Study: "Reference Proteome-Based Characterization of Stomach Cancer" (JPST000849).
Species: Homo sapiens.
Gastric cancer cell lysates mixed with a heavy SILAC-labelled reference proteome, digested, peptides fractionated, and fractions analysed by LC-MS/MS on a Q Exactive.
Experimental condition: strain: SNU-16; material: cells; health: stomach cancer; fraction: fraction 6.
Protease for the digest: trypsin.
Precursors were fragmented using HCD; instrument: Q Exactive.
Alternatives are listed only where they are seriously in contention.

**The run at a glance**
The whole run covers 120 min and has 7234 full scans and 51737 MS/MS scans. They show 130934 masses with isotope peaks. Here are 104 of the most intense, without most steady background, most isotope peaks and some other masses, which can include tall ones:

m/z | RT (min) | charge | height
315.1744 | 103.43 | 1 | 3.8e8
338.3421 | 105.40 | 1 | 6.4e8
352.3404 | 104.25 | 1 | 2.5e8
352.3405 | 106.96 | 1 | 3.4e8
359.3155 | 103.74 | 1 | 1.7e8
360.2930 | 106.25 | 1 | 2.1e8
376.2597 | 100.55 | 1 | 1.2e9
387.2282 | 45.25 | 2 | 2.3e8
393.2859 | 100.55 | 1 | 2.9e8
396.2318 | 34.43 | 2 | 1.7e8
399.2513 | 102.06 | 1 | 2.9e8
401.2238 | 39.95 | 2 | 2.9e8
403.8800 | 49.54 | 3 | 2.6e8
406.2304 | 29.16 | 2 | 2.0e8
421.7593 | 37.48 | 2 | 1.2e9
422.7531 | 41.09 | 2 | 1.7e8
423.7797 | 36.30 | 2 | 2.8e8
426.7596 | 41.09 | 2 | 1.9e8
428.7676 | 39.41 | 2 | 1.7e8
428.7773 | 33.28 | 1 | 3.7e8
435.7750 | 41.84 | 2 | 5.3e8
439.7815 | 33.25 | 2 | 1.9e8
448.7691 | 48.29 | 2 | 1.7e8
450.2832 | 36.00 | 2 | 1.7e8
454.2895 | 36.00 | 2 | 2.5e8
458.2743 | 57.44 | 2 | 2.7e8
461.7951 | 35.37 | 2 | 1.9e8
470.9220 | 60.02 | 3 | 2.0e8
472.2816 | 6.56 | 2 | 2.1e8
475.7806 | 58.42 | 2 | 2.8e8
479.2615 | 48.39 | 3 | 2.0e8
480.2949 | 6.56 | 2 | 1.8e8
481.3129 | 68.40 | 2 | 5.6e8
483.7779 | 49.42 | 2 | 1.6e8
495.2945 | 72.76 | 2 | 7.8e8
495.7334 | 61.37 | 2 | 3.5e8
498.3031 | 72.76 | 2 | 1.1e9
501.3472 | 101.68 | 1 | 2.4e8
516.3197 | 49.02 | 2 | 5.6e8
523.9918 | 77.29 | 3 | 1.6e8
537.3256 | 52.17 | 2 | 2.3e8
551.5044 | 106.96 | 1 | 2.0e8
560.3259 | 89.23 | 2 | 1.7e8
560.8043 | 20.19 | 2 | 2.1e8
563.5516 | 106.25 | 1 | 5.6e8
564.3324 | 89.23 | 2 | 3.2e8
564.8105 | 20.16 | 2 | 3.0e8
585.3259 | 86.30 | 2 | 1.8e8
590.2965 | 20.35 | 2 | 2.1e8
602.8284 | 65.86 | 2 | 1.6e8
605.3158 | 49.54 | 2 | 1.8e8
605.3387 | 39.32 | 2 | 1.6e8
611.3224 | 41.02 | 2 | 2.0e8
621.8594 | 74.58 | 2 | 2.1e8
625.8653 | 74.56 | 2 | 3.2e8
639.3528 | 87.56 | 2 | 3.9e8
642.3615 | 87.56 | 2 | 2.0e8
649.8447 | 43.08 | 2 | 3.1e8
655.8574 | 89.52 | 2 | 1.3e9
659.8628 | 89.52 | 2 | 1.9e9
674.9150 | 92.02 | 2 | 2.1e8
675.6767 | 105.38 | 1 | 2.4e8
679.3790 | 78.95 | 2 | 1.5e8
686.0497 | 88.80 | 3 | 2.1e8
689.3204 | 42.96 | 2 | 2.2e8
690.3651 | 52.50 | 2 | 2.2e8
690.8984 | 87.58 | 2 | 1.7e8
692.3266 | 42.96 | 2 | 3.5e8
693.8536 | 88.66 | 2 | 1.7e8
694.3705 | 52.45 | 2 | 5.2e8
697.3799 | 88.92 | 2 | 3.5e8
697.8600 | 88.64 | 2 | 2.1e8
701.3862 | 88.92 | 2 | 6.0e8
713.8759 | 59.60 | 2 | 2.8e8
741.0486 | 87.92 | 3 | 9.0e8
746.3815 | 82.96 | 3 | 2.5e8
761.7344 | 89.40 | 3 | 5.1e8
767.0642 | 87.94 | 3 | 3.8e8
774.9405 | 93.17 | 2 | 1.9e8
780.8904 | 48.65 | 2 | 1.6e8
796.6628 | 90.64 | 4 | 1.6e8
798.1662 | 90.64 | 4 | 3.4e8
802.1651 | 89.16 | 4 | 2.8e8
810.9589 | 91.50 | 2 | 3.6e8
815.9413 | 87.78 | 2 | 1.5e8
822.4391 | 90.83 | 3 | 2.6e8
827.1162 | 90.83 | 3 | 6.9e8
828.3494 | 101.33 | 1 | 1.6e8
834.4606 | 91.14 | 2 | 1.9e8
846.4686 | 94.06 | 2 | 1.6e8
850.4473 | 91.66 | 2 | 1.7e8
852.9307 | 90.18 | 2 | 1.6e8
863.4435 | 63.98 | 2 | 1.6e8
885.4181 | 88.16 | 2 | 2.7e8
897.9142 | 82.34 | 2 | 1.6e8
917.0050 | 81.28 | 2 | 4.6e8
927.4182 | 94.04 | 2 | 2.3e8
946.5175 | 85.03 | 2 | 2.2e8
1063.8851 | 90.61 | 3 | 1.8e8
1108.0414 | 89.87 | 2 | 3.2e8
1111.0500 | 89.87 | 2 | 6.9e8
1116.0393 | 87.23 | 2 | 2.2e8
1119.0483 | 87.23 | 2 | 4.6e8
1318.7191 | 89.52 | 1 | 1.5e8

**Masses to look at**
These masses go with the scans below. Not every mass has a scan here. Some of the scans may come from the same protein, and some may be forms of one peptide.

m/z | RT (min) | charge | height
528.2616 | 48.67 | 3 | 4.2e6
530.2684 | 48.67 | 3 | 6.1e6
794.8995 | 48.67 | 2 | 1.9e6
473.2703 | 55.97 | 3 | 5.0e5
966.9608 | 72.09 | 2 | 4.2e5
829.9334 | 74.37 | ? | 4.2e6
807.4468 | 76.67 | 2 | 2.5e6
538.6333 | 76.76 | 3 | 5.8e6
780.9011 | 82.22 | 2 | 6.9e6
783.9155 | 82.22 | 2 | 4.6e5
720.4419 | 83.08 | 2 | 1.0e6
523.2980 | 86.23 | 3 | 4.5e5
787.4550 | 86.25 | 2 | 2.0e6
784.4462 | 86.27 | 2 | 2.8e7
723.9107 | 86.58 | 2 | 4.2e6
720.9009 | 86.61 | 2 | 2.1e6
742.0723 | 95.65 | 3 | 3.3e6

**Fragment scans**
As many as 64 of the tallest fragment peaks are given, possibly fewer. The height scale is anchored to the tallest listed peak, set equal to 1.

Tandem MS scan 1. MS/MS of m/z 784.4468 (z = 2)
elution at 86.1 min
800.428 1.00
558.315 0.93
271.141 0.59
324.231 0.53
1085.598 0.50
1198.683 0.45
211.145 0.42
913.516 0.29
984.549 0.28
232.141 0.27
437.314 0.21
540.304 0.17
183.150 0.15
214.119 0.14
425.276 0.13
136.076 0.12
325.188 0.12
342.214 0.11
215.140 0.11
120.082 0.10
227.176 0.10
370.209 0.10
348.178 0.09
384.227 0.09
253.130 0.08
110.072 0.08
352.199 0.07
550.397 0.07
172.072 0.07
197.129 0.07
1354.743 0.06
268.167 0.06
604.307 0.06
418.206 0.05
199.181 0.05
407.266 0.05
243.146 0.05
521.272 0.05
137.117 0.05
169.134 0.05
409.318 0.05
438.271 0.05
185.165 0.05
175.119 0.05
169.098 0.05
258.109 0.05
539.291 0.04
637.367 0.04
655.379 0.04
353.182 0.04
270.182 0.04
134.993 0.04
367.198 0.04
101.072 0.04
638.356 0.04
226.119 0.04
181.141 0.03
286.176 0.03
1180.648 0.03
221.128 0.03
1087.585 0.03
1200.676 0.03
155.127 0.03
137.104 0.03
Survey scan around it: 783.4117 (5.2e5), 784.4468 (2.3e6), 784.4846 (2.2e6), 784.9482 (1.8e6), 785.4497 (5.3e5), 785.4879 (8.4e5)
Shortlist: {"VNGVLTALPVSVADGR": 0.99}
Peak annotations: 169.134 is int PV-CO; 172.072 is int NG; 175.119 is y1; 183.150 is int LP-CO; 197.129 is int PV; 211.145 is int LP; 214.119 is b2; 215.140 is int LT; 232.141 is y2; 243.146 is a3; 253.130 is b3-H2O; 268.167 is int LTA-H2O; 270.182 is int GVL; 271.141 is b3; 286.176 is int LTA; 342.214 is a4; 352.199 is b4-H2O; 353.182 is b4-NH3; 370.209 is b4; 384.227 is int NGVL; 418.206 is y4; 604.307 is y6; 637.367 is b7-H2O; 638.356 is b7-NH3; 655.379 is b7; 800.428 is y8; 913.516 is y9; 984.549 is y10; 1085.598 is y11; 1198.683 is y12

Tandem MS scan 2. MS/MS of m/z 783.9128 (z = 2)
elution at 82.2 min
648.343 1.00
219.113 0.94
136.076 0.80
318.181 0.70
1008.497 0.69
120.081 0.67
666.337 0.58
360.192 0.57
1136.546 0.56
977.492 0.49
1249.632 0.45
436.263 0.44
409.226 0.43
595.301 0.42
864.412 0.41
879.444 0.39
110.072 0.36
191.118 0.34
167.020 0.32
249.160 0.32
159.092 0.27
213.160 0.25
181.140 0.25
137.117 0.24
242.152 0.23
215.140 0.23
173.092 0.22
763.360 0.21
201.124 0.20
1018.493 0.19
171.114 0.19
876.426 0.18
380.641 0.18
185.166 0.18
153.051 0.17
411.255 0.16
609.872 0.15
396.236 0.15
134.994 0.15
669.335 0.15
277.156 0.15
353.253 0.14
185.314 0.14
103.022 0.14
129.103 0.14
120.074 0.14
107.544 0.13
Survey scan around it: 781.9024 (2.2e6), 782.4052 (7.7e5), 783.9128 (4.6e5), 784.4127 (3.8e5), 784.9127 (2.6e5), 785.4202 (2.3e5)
Shortlist: {"FAVLQENVAWGNGR(+6)": 0.99}
Peak annotations: 120.081 is imm F; 159.092 is imm W; 171.114 is int AV; 181.140 is y1; 185.166 is int VL-CO; 191.118 is a2; 213.160 is int VL; 219.113 is b2; 242.152 is int LQ; 318.181 is b3; 409.226 is y4; 595.301 is y5; 666.337 is y6; 879.444 is y8; 1008.497 is y9; 1136.546 is y10; 1249.632 is y11

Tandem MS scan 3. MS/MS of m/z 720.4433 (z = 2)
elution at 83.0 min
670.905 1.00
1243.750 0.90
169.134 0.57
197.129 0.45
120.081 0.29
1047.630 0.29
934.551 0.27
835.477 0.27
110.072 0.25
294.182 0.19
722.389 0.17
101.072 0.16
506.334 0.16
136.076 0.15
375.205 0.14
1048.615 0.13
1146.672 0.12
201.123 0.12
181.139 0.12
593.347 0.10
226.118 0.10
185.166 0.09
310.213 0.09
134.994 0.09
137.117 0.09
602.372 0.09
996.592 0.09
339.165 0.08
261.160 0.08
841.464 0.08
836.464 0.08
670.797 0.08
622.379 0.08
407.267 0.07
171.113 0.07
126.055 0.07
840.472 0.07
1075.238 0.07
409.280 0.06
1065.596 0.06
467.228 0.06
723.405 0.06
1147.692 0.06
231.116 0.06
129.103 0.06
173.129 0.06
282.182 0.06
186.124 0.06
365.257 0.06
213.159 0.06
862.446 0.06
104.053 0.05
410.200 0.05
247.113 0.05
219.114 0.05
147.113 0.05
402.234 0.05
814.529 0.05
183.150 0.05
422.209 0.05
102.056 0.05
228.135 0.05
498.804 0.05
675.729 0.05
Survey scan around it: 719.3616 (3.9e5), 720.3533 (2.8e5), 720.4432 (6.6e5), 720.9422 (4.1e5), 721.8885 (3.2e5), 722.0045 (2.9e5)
Shortlist: {"VPPVIVLENQGLR(+6)": 0.99}
Peak annotations: 101.072 is imm Q; 102.056 is imm E; 169.134 is a2; 171.113 is int GL; 181.139 is y1; 185.166 is int VI-CO; 197.129 is b2; 213.159 is int VI; 294.182 is b3; 310.213 is int PVI; 407.267 is int PPVI; 409.280 is int PVIV; 506.334 is b5; 593.347 is y5; 622.379 is y11^2; 670.905 is y12^2; 722.389 is y6; 835.477 is y7; 934.551 is y8; 1047.630 is y9; 1243.750 is y11

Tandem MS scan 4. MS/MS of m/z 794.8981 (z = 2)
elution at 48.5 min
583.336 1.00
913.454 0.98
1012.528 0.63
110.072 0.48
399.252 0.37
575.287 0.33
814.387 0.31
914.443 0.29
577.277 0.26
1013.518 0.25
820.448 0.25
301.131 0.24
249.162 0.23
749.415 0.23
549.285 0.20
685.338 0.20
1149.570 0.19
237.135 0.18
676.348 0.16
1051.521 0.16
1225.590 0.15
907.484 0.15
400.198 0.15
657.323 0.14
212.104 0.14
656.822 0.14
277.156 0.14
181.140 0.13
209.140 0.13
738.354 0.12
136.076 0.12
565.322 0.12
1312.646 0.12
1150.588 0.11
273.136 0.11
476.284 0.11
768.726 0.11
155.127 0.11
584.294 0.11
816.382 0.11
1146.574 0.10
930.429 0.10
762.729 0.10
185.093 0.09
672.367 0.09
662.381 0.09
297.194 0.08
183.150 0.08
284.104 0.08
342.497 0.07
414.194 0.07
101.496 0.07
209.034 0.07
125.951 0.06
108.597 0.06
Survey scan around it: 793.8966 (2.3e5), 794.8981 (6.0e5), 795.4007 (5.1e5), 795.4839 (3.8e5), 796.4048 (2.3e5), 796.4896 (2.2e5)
Shortlist: {"IYYHVVETGSMGAR(+6)": 0.99}
Peak annotations: 110.072 is imm H; 136.076 is imm Y; 181.140 is y1; 209.140 is int HV-CO; 237.135 is int HV; 249.162 is a2; 273.136 is int YH-CO; 277.156 is b2; 301.131 is int YH; 400.198 is int YHV; 549.285 is a4; 575.287 is b10^2; 577.277 is b4; 584.294 is y6; 656.822 is y12^2; 657.323 is y12^2 M+1; 676.348 is b5; 685.338 is y7; 738.354 is y13^2; 814.387 is y8; 913.454 is y9; 1012.528 is y10; 1149.570 is b10; 1312.646 is y12

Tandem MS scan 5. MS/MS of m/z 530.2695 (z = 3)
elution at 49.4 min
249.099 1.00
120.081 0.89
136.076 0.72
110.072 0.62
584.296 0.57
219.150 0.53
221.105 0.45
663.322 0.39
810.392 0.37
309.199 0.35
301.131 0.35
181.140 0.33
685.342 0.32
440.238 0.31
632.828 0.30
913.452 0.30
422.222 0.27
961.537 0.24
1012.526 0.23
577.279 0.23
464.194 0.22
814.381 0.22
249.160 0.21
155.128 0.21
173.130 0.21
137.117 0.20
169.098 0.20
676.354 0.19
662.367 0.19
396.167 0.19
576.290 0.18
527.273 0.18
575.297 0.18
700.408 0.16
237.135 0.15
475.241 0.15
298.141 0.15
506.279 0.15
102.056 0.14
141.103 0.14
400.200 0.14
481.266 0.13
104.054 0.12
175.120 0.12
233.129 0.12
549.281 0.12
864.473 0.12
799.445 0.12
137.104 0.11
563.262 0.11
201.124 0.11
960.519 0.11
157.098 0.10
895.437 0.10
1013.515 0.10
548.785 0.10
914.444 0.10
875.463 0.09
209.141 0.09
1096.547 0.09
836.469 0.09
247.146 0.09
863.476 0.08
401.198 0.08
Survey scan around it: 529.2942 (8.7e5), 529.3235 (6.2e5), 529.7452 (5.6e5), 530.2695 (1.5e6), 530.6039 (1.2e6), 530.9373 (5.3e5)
The same neutral mass as scan 4, at another charge. Shared peaks include scan 4's b4, b5, y1, y6, y7, y8, y9 and y10.
Shortlist: {"IYYHVVETGSMGAR(+6)": 0.99}
Peak annotations: 102.056 is imm E; 104.054 is imm M; 110.072 is imm H; 136.076 is imm Y; 181.140 is y1; 249.160 is a2; 309.199 is y3; 400.200 is int YHV; 440.238 is y4; 464.194 is int YYH; 527.273 is y5; 549.281 is a4; 563.262 is int YYHV; 575.297 is y11^2; 577.279 is b4; 584.296 is y6; 676.354 is b5; 685.342 is y7; 814.381 is y8; 895.437 is y9-H2O; 913.452 is y9; 1012.526 is y10

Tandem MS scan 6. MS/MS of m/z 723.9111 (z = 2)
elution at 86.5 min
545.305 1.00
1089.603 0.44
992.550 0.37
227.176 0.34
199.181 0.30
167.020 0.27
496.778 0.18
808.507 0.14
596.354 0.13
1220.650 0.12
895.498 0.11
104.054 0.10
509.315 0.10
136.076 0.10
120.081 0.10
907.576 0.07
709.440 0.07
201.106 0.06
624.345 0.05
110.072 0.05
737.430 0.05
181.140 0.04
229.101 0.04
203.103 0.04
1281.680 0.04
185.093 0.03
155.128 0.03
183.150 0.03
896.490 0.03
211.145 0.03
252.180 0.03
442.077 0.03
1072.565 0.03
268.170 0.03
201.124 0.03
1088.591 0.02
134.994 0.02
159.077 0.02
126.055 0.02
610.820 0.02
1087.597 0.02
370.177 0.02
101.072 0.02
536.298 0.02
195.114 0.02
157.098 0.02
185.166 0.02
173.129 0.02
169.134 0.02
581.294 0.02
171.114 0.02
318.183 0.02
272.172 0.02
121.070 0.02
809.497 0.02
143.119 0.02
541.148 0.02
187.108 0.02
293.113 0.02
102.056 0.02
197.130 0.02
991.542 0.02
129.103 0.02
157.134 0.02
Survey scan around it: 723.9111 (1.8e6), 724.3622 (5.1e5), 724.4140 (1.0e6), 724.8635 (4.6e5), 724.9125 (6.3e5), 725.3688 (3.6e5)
Shortlist: {"IIMPPSALDQLSR(+6)": 0.99}
Peak annotations: 101.072 is imm Q; 104.054 is imm M; 157.098 is int PS-CO; 159.077 is int SA; 173.129 is int LS-CO; 181.140 is y1; 185.093 is int PS; 195.114 is int PP; 199.181 is a2; 201.106 is int MP-CO; 201.124 is int LS; 227.176 is b2; 229.101 is int MP; 268.170 is y2; 496.778 is y9^2; 509.315 is y4; 536.298 is y10-H2O^2; 545.305 is y10^2; 581.294 is int PPSALD; 610.820 is y11^2; 624.345 is y5; 737.430 is y6; 895.498 is y8; 992.550 is y9; 1089.603 is y10; 1220.650 is y11

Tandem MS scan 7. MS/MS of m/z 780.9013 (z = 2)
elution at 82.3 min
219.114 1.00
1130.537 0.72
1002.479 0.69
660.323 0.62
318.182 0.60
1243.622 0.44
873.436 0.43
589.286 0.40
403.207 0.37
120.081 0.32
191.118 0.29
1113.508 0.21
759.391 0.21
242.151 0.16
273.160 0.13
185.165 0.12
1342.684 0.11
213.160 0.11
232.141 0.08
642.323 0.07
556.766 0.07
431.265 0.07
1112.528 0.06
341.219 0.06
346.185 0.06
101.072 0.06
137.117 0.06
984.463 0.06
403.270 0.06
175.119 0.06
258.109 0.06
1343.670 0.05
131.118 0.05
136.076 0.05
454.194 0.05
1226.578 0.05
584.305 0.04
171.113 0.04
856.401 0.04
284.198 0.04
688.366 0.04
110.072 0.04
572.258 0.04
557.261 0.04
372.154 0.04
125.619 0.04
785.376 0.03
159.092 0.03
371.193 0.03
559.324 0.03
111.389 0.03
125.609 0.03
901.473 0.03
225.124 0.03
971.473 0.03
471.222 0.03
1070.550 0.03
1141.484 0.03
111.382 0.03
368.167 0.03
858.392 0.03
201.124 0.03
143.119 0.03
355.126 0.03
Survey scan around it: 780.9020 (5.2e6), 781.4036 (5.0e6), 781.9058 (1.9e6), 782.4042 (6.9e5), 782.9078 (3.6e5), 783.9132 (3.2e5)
Relative to scan 2, this peptide measures about 6.02 Da lighter. Shared peaks include scan 2's b2 and b3. Moved by the same mass: scan 2's y1 to 175.119, y4 to 403.207, y5 to 589.286, y6 to 660.323, y8 to 873.436.
Shortlist: {"FAVLQENVAWGNGR": 0.99}
Peak annotations: 101.072 is imm Q; 120.081 is imm F; 143.119 is int AV-CO; 159.092 is imm W; 171.113 is int AV; 175.119 is y1; 185.165 is int VL-CO; 191.118 is a2; 213.160 is int VL; 219.114 is b2; 232.141 is y2; 242.151 is int LQ; 258.109 is int QE; 284.198 is int AVL; 318.182 is b3; 341.219 is int VLQ; 346.185 is y3; 371.193 is int LQE; 372.154 is int QEN; 403.207 is y4; 403.270 is a4; 431.265 is b4; 471.222 is int QENV; 556.766 is y10-H2O^2; 557.261 is y10-NH3^2; 559.324 is b5; 572.258 is y5-NH3; 589.286 is y5; 660.323 is y6; 688.366 is b6; 759.391 is y7; 856.401 is y8-NH3; 873.436 is y8; 901.473 is b8; 984.463 is y9-H2O; 1002.479 is y9; 1112.528 is y10-H2O; 1113.508 is y10-NH3; 1130.537 is y10; 1243.622 is y11; 1342.684 is y12

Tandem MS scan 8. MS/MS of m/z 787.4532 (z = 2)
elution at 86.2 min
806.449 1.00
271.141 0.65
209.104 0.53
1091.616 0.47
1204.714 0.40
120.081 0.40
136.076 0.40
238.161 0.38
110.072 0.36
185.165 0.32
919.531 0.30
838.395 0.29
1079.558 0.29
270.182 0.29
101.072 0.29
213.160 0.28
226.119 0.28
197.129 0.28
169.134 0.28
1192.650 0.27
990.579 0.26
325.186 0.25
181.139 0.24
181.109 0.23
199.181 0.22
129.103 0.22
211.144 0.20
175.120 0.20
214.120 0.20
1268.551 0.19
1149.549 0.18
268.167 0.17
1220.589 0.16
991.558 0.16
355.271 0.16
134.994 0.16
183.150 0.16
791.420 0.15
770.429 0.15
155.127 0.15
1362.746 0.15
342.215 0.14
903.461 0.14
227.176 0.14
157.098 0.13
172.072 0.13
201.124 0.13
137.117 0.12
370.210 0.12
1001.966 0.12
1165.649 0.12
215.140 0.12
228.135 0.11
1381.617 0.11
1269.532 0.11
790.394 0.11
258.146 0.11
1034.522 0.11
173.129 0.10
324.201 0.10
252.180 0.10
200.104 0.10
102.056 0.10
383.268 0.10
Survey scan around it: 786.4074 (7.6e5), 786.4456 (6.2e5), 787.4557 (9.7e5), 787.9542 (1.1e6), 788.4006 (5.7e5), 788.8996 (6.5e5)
Relative to scan 1, this peptide measures about 6.01 Da heavier. The peaks in common include scan 1's b2, b3 and b4. Moved by the same mass: that scan's y2 to 238.161, y8 to 806.449, y9 to 919.531, y10 to 990.579, y11 to 1091.616.
Shortlist: {"VNGVLTALPVSVADGR(+6)": 0.99}
Peak annotations: 181.139 is y1; 214.120 is b2; 238.161 is y2; 258.146 is int SVA; 270.182 is int GVL; 271.141 is b3; 342.215 is a4; 370.210 is b4; 806.449 is y8; 919.531 is y9; 990.579 is y10; 1091.616 is y11

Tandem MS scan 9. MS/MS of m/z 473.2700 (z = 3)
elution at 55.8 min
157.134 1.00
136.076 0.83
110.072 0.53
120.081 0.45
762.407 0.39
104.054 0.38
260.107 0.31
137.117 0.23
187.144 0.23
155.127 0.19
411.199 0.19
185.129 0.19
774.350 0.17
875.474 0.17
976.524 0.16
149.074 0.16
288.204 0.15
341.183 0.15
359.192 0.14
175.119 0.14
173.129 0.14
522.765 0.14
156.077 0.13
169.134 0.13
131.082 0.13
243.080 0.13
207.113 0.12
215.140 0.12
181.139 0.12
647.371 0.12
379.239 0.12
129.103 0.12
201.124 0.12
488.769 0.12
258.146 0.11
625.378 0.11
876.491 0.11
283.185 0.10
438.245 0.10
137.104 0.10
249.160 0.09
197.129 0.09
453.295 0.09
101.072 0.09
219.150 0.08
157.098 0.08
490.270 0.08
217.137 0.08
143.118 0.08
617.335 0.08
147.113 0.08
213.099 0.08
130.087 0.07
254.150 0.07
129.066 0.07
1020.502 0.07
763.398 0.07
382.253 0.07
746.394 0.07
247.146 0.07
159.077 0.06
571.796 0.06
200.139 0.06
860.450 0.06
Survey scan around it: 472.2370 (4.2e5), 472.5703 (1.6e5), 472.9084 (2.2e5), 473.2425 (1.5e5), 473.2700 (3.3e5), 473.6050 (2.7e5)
Shortlist: {"AISGLTIDGHAVGAK(+8)": 0.99}
Peak annotations: 110.072 is imm H; 137.117 is y1-H2O; 155.127 is y1; 157.134 is a2; 185.129 is b2; 254.150 is b3-H2O; 258.146 is int ISG; 283.185 is y3; 359.192 is int SGLT; 382.253 is y4; 438.245 is y9^2; 453.295 is y5; 488.769 is y10^2; 617.335 is y13^2; 647.371 is y7; 762.407 is y8; 875.474 is y9; 976.524 is y10

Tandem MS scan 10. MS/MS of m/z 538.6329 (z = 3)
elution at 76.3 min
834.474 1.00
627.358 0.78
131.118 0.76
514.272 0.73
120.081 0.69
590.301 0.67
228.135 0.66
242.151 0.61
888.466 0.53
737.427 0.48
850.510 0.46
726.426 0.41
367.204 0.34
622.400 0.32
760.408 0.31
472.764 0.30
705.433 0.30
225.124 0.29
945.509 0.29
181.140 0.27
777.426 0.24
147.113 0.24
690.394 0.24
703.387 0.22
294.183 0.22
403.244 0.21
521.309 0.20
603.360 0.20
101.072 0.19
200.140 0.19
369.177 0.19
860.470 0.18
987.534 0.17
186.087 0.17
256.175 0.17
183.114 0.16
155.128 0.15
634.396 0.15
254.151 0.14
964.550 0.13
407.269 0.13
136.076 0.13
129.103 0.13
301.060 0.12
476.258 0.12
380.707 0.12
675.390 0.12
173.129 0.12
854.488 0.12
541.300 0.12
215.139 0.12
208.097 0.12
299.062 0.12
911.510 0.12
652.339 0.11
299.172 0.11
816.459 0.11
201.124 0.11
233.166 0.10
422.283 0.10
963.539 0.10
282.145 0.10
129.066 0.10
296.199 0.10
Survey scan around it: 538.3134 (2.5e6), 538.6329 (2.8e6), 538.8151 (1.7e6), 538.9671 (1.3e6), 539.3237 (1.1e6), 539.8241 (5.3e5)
Shortlist: {"R(+6)PSENLGQVLFGER(+6)": 0.99}
Peak annotations: 101.072 is imm Q; 120.081 is imm F; 181.140 is y1; 299.172 is int LGQ; 367.204 is y3; 380.707 is b7^2; 476.258 is b4; 514.272 is y4; 590.301 is b5; 627.358 is y5; 675.390 is a6; 703.387 is b6; 726.426 is y6; 760.408 is b7; 854.488 is y7; 860.470 is a8; 888.466 is b8; 911.510 is y8; 987.534 is b9

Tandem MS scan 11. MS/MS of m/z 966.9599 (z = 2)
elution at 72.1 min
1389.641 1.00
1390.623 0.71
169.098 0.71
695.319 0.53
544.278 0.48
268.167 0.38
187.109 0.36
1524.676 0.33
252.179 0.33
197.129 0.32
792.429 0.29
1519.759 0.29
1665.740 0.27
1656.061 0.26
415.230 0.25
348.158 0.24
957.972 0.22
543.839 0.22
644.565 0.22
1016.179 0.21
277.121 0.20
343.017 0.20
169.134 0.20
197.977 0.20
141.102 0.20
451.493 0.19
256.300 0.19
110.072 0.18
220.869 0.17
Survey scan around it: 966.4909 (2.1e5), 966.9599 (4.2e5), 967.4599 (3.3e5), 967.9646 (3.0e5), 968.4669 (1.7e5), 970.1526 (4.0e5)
Shortlist: {"APVFEPGGSMQQGMYTPK(+8)": 0.85}
Peak annotations: 141.102 is a2; 169.098 is b2; 169.134 is int PV-CO; 197.129 is int PV; 252.179 is y2; 268.167 is b3; 277.121 is int FE; 415.230 is b4; 544.278 is b5; 695.319 is y13^2; 1389.641 is y13; 1665.740 is y15

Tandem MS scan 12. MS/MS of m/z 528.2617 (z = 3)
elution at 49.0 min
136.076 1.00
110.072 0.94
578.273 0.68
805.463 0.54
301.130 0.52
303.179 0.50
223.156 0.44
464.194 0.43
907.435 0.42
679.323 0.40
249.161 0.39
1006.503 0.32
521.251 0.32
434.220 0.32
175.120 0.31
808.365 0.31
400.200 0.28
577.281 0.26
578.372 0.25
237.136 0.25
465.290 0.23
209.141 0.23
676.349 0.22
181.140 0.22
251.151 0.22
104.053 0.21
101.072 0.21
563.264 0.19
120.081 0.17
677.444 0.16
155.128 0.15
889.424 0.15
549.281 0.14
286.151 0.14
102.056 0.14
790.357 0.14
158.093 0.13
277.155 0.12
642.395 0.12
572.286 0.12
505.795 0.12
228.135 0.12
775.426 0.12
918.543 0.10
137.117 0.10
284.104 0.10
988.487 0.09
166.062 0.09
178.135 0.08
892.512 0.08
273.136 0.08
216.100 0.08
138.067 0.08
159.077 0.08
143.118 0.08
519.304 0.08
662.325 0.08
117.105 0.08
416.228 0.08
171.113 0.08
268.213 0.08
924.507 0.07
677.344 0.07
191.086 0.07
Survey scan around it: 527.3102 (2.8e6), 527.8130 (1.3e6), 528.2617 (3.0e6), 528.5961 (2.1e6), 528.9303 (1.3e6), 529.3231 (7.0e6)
Relative to scan 4, the neutral mass is about 6.02 Da lighter. The peaks in common include that scan's b2, b4 and b5. Shifted by that mass: that scan's y1 to 175.120, y6 to 578.273, y7 to 679.323, y8 to 808.365, y9 to 907.435.
Shortlist: {"IYYHVVETGSMGAR": 0.99}
Peak annotations: 102.056 is imm E; 104.053 is imm M; 110.072 is imm H; 136.076 is imm Y; 158.093 is y1-NH3; 159.077 is int TG; 175.120 is y1; 209.141 is int HV-CO; 237.136 is int HV; 249.161 is a2; 273.136 is int YH-CO; 277.155 is b2; 286.151 is y3-NH3; 301.130 is int YH; 303.179 is y3; 400.200 is int YHV; 434.220 is y4; 464.194 is int YYH; 521.251 is y5; 549.281 is a4; 563.264 is int YYHV; 572.286 is y11^2; 577.281 is b4; 578.273 is y6; 676.349 is b5; 679.323 is y7; 790.357 is y8-H2O; 808.365 is y8; 889.424 is y9-H2O; 907.435 is y9; 988.487 is y10-H2O; 1006.503 is y10

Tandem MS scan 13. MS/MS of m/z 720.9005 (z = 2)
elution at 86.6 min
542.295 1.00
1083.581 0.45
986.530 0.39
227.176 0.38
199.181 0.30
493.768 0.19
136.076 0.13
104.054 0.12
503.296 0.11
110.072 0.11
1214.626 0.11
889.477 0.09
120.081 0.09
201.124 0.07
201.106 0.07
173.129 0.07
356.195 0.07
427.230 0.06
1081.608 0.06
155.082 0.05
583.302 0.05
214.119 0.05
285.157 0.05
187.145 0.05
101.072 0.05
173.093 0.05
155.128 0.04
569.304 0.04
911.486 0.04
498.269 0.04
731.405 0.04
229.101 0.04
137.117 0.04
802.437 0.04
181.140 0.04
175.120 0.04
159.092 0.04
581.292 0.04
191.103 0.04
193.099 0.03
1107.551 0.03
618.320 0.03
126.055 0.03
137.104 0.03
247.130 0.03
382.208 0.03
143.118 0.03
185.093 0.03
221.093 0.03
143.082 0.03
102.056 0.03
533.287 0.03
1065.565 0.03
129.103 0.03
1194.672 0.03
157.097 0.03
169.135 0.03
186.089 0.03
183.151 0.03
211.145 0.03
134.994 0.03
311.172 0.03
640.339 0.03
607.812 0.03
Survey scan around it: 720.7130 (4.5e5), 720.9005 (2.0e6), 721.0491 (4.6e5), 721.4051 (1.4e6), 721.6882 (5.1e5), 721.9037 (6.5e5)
Relative to scan 6, this peptide measures about 6.02 Da lighter. Recurring here: that scan's b2. Shifted by that mass: scan 6's y1 to 175.120, y4 to 503.296, y5 to 618.320, y6 to 731.405, y8 to 889.477.
Shortlist: {"IIMPPSALDQLSR": 0.99}
Peak annotations: 101.072 is imm Q; 104.054 is imm M; 157.097 is int PS-CO; 173.129 is int LS-CO; 175.120 is y1; 185.093 is int PS; 199.181 is a2; 201.106 is int MP-CO; 201.124 is int LS; 227.176 is b2; 229.101 is int MP; 493.768 is y9^2; 503.296 is y4; 533.287 is y10-H2O^2; 542.295 is y10^2; 581.292 is int PPSALD; 607.812 is y11^2; 618.320 is y5; 731.405 is y6; 802.437 is y7; 889.477 is y8; 986.530 is y9; 1065.565 is y10-H2O; 1083.581 is y10; 1214.626 is y11

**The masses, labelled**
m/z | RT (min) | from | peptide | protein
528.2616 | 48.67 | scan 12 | IYYHVVETGSMGAR | TM9SF2
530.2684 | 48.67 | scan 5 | IYYHVVETGSMGAR(+6) | TM9SF2
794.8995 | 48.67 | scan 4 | IYYHVVETGSMGAR(+6) | TM9SF2
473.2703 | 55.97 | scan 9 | AISGLTIDGHAVGAK(+8) | FCGBP
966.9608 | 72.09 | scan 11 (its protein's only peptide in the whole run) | APVFEPGGSMQQGMYTPK(+8) | UBR3 (rests on one peptide)
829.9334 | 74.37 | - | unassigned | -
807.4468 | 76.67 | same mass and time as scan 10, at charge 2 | R(+6)PSENLGQVLFGER(+6) | TM9SF2
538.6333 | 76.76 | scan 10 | R(+6)PSENLGQVLFGER(+6) | TM9SF2
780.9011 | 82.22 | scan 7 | FAVLQENVAWGNGR | FCGBP
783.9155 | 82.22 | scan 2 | FAVLQENVAWGNGR(+6) | FCGBP
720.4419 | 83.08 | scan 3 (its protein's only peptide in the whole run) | VPPVIVLENQGLR(+6) | EMC9 (rests on one peptide)
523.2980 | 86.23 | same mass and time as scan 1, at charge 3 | VNGVLTALPVSVADGR | FCGBP
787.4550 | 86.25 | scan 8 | VNGVLTALPVSVADGR(+6) | FCGBP
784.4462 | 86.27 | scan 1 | VNGVLTALPVSVADGR | FCGBP
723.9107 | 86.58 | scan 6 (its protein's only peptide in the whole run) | IIMPPSALDQLSR(+6) | UFD1 (rests on one peptide)
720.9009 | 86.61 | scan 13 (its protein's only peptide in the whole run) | IIMPPSALDQLSR | UFD1 (rests on one peptide)
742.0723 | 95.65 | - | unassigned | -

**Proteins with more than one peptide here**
- Scans 1, 2, 7, 8 and 9: 3 peptides of IgGFc-binding protein (FCGBP, Q9Y6R7). These scans cover residues 366-380, 1291-1304 and 1756-1771 of its 5405 residues.
- Scans 4, 5, 10 and 12: 2 peptides of Transmembrane 9 superfamily member 2 (TM9SF2, Q99805). These scans cover residues 91-104 and 216-229 of its 663 residues.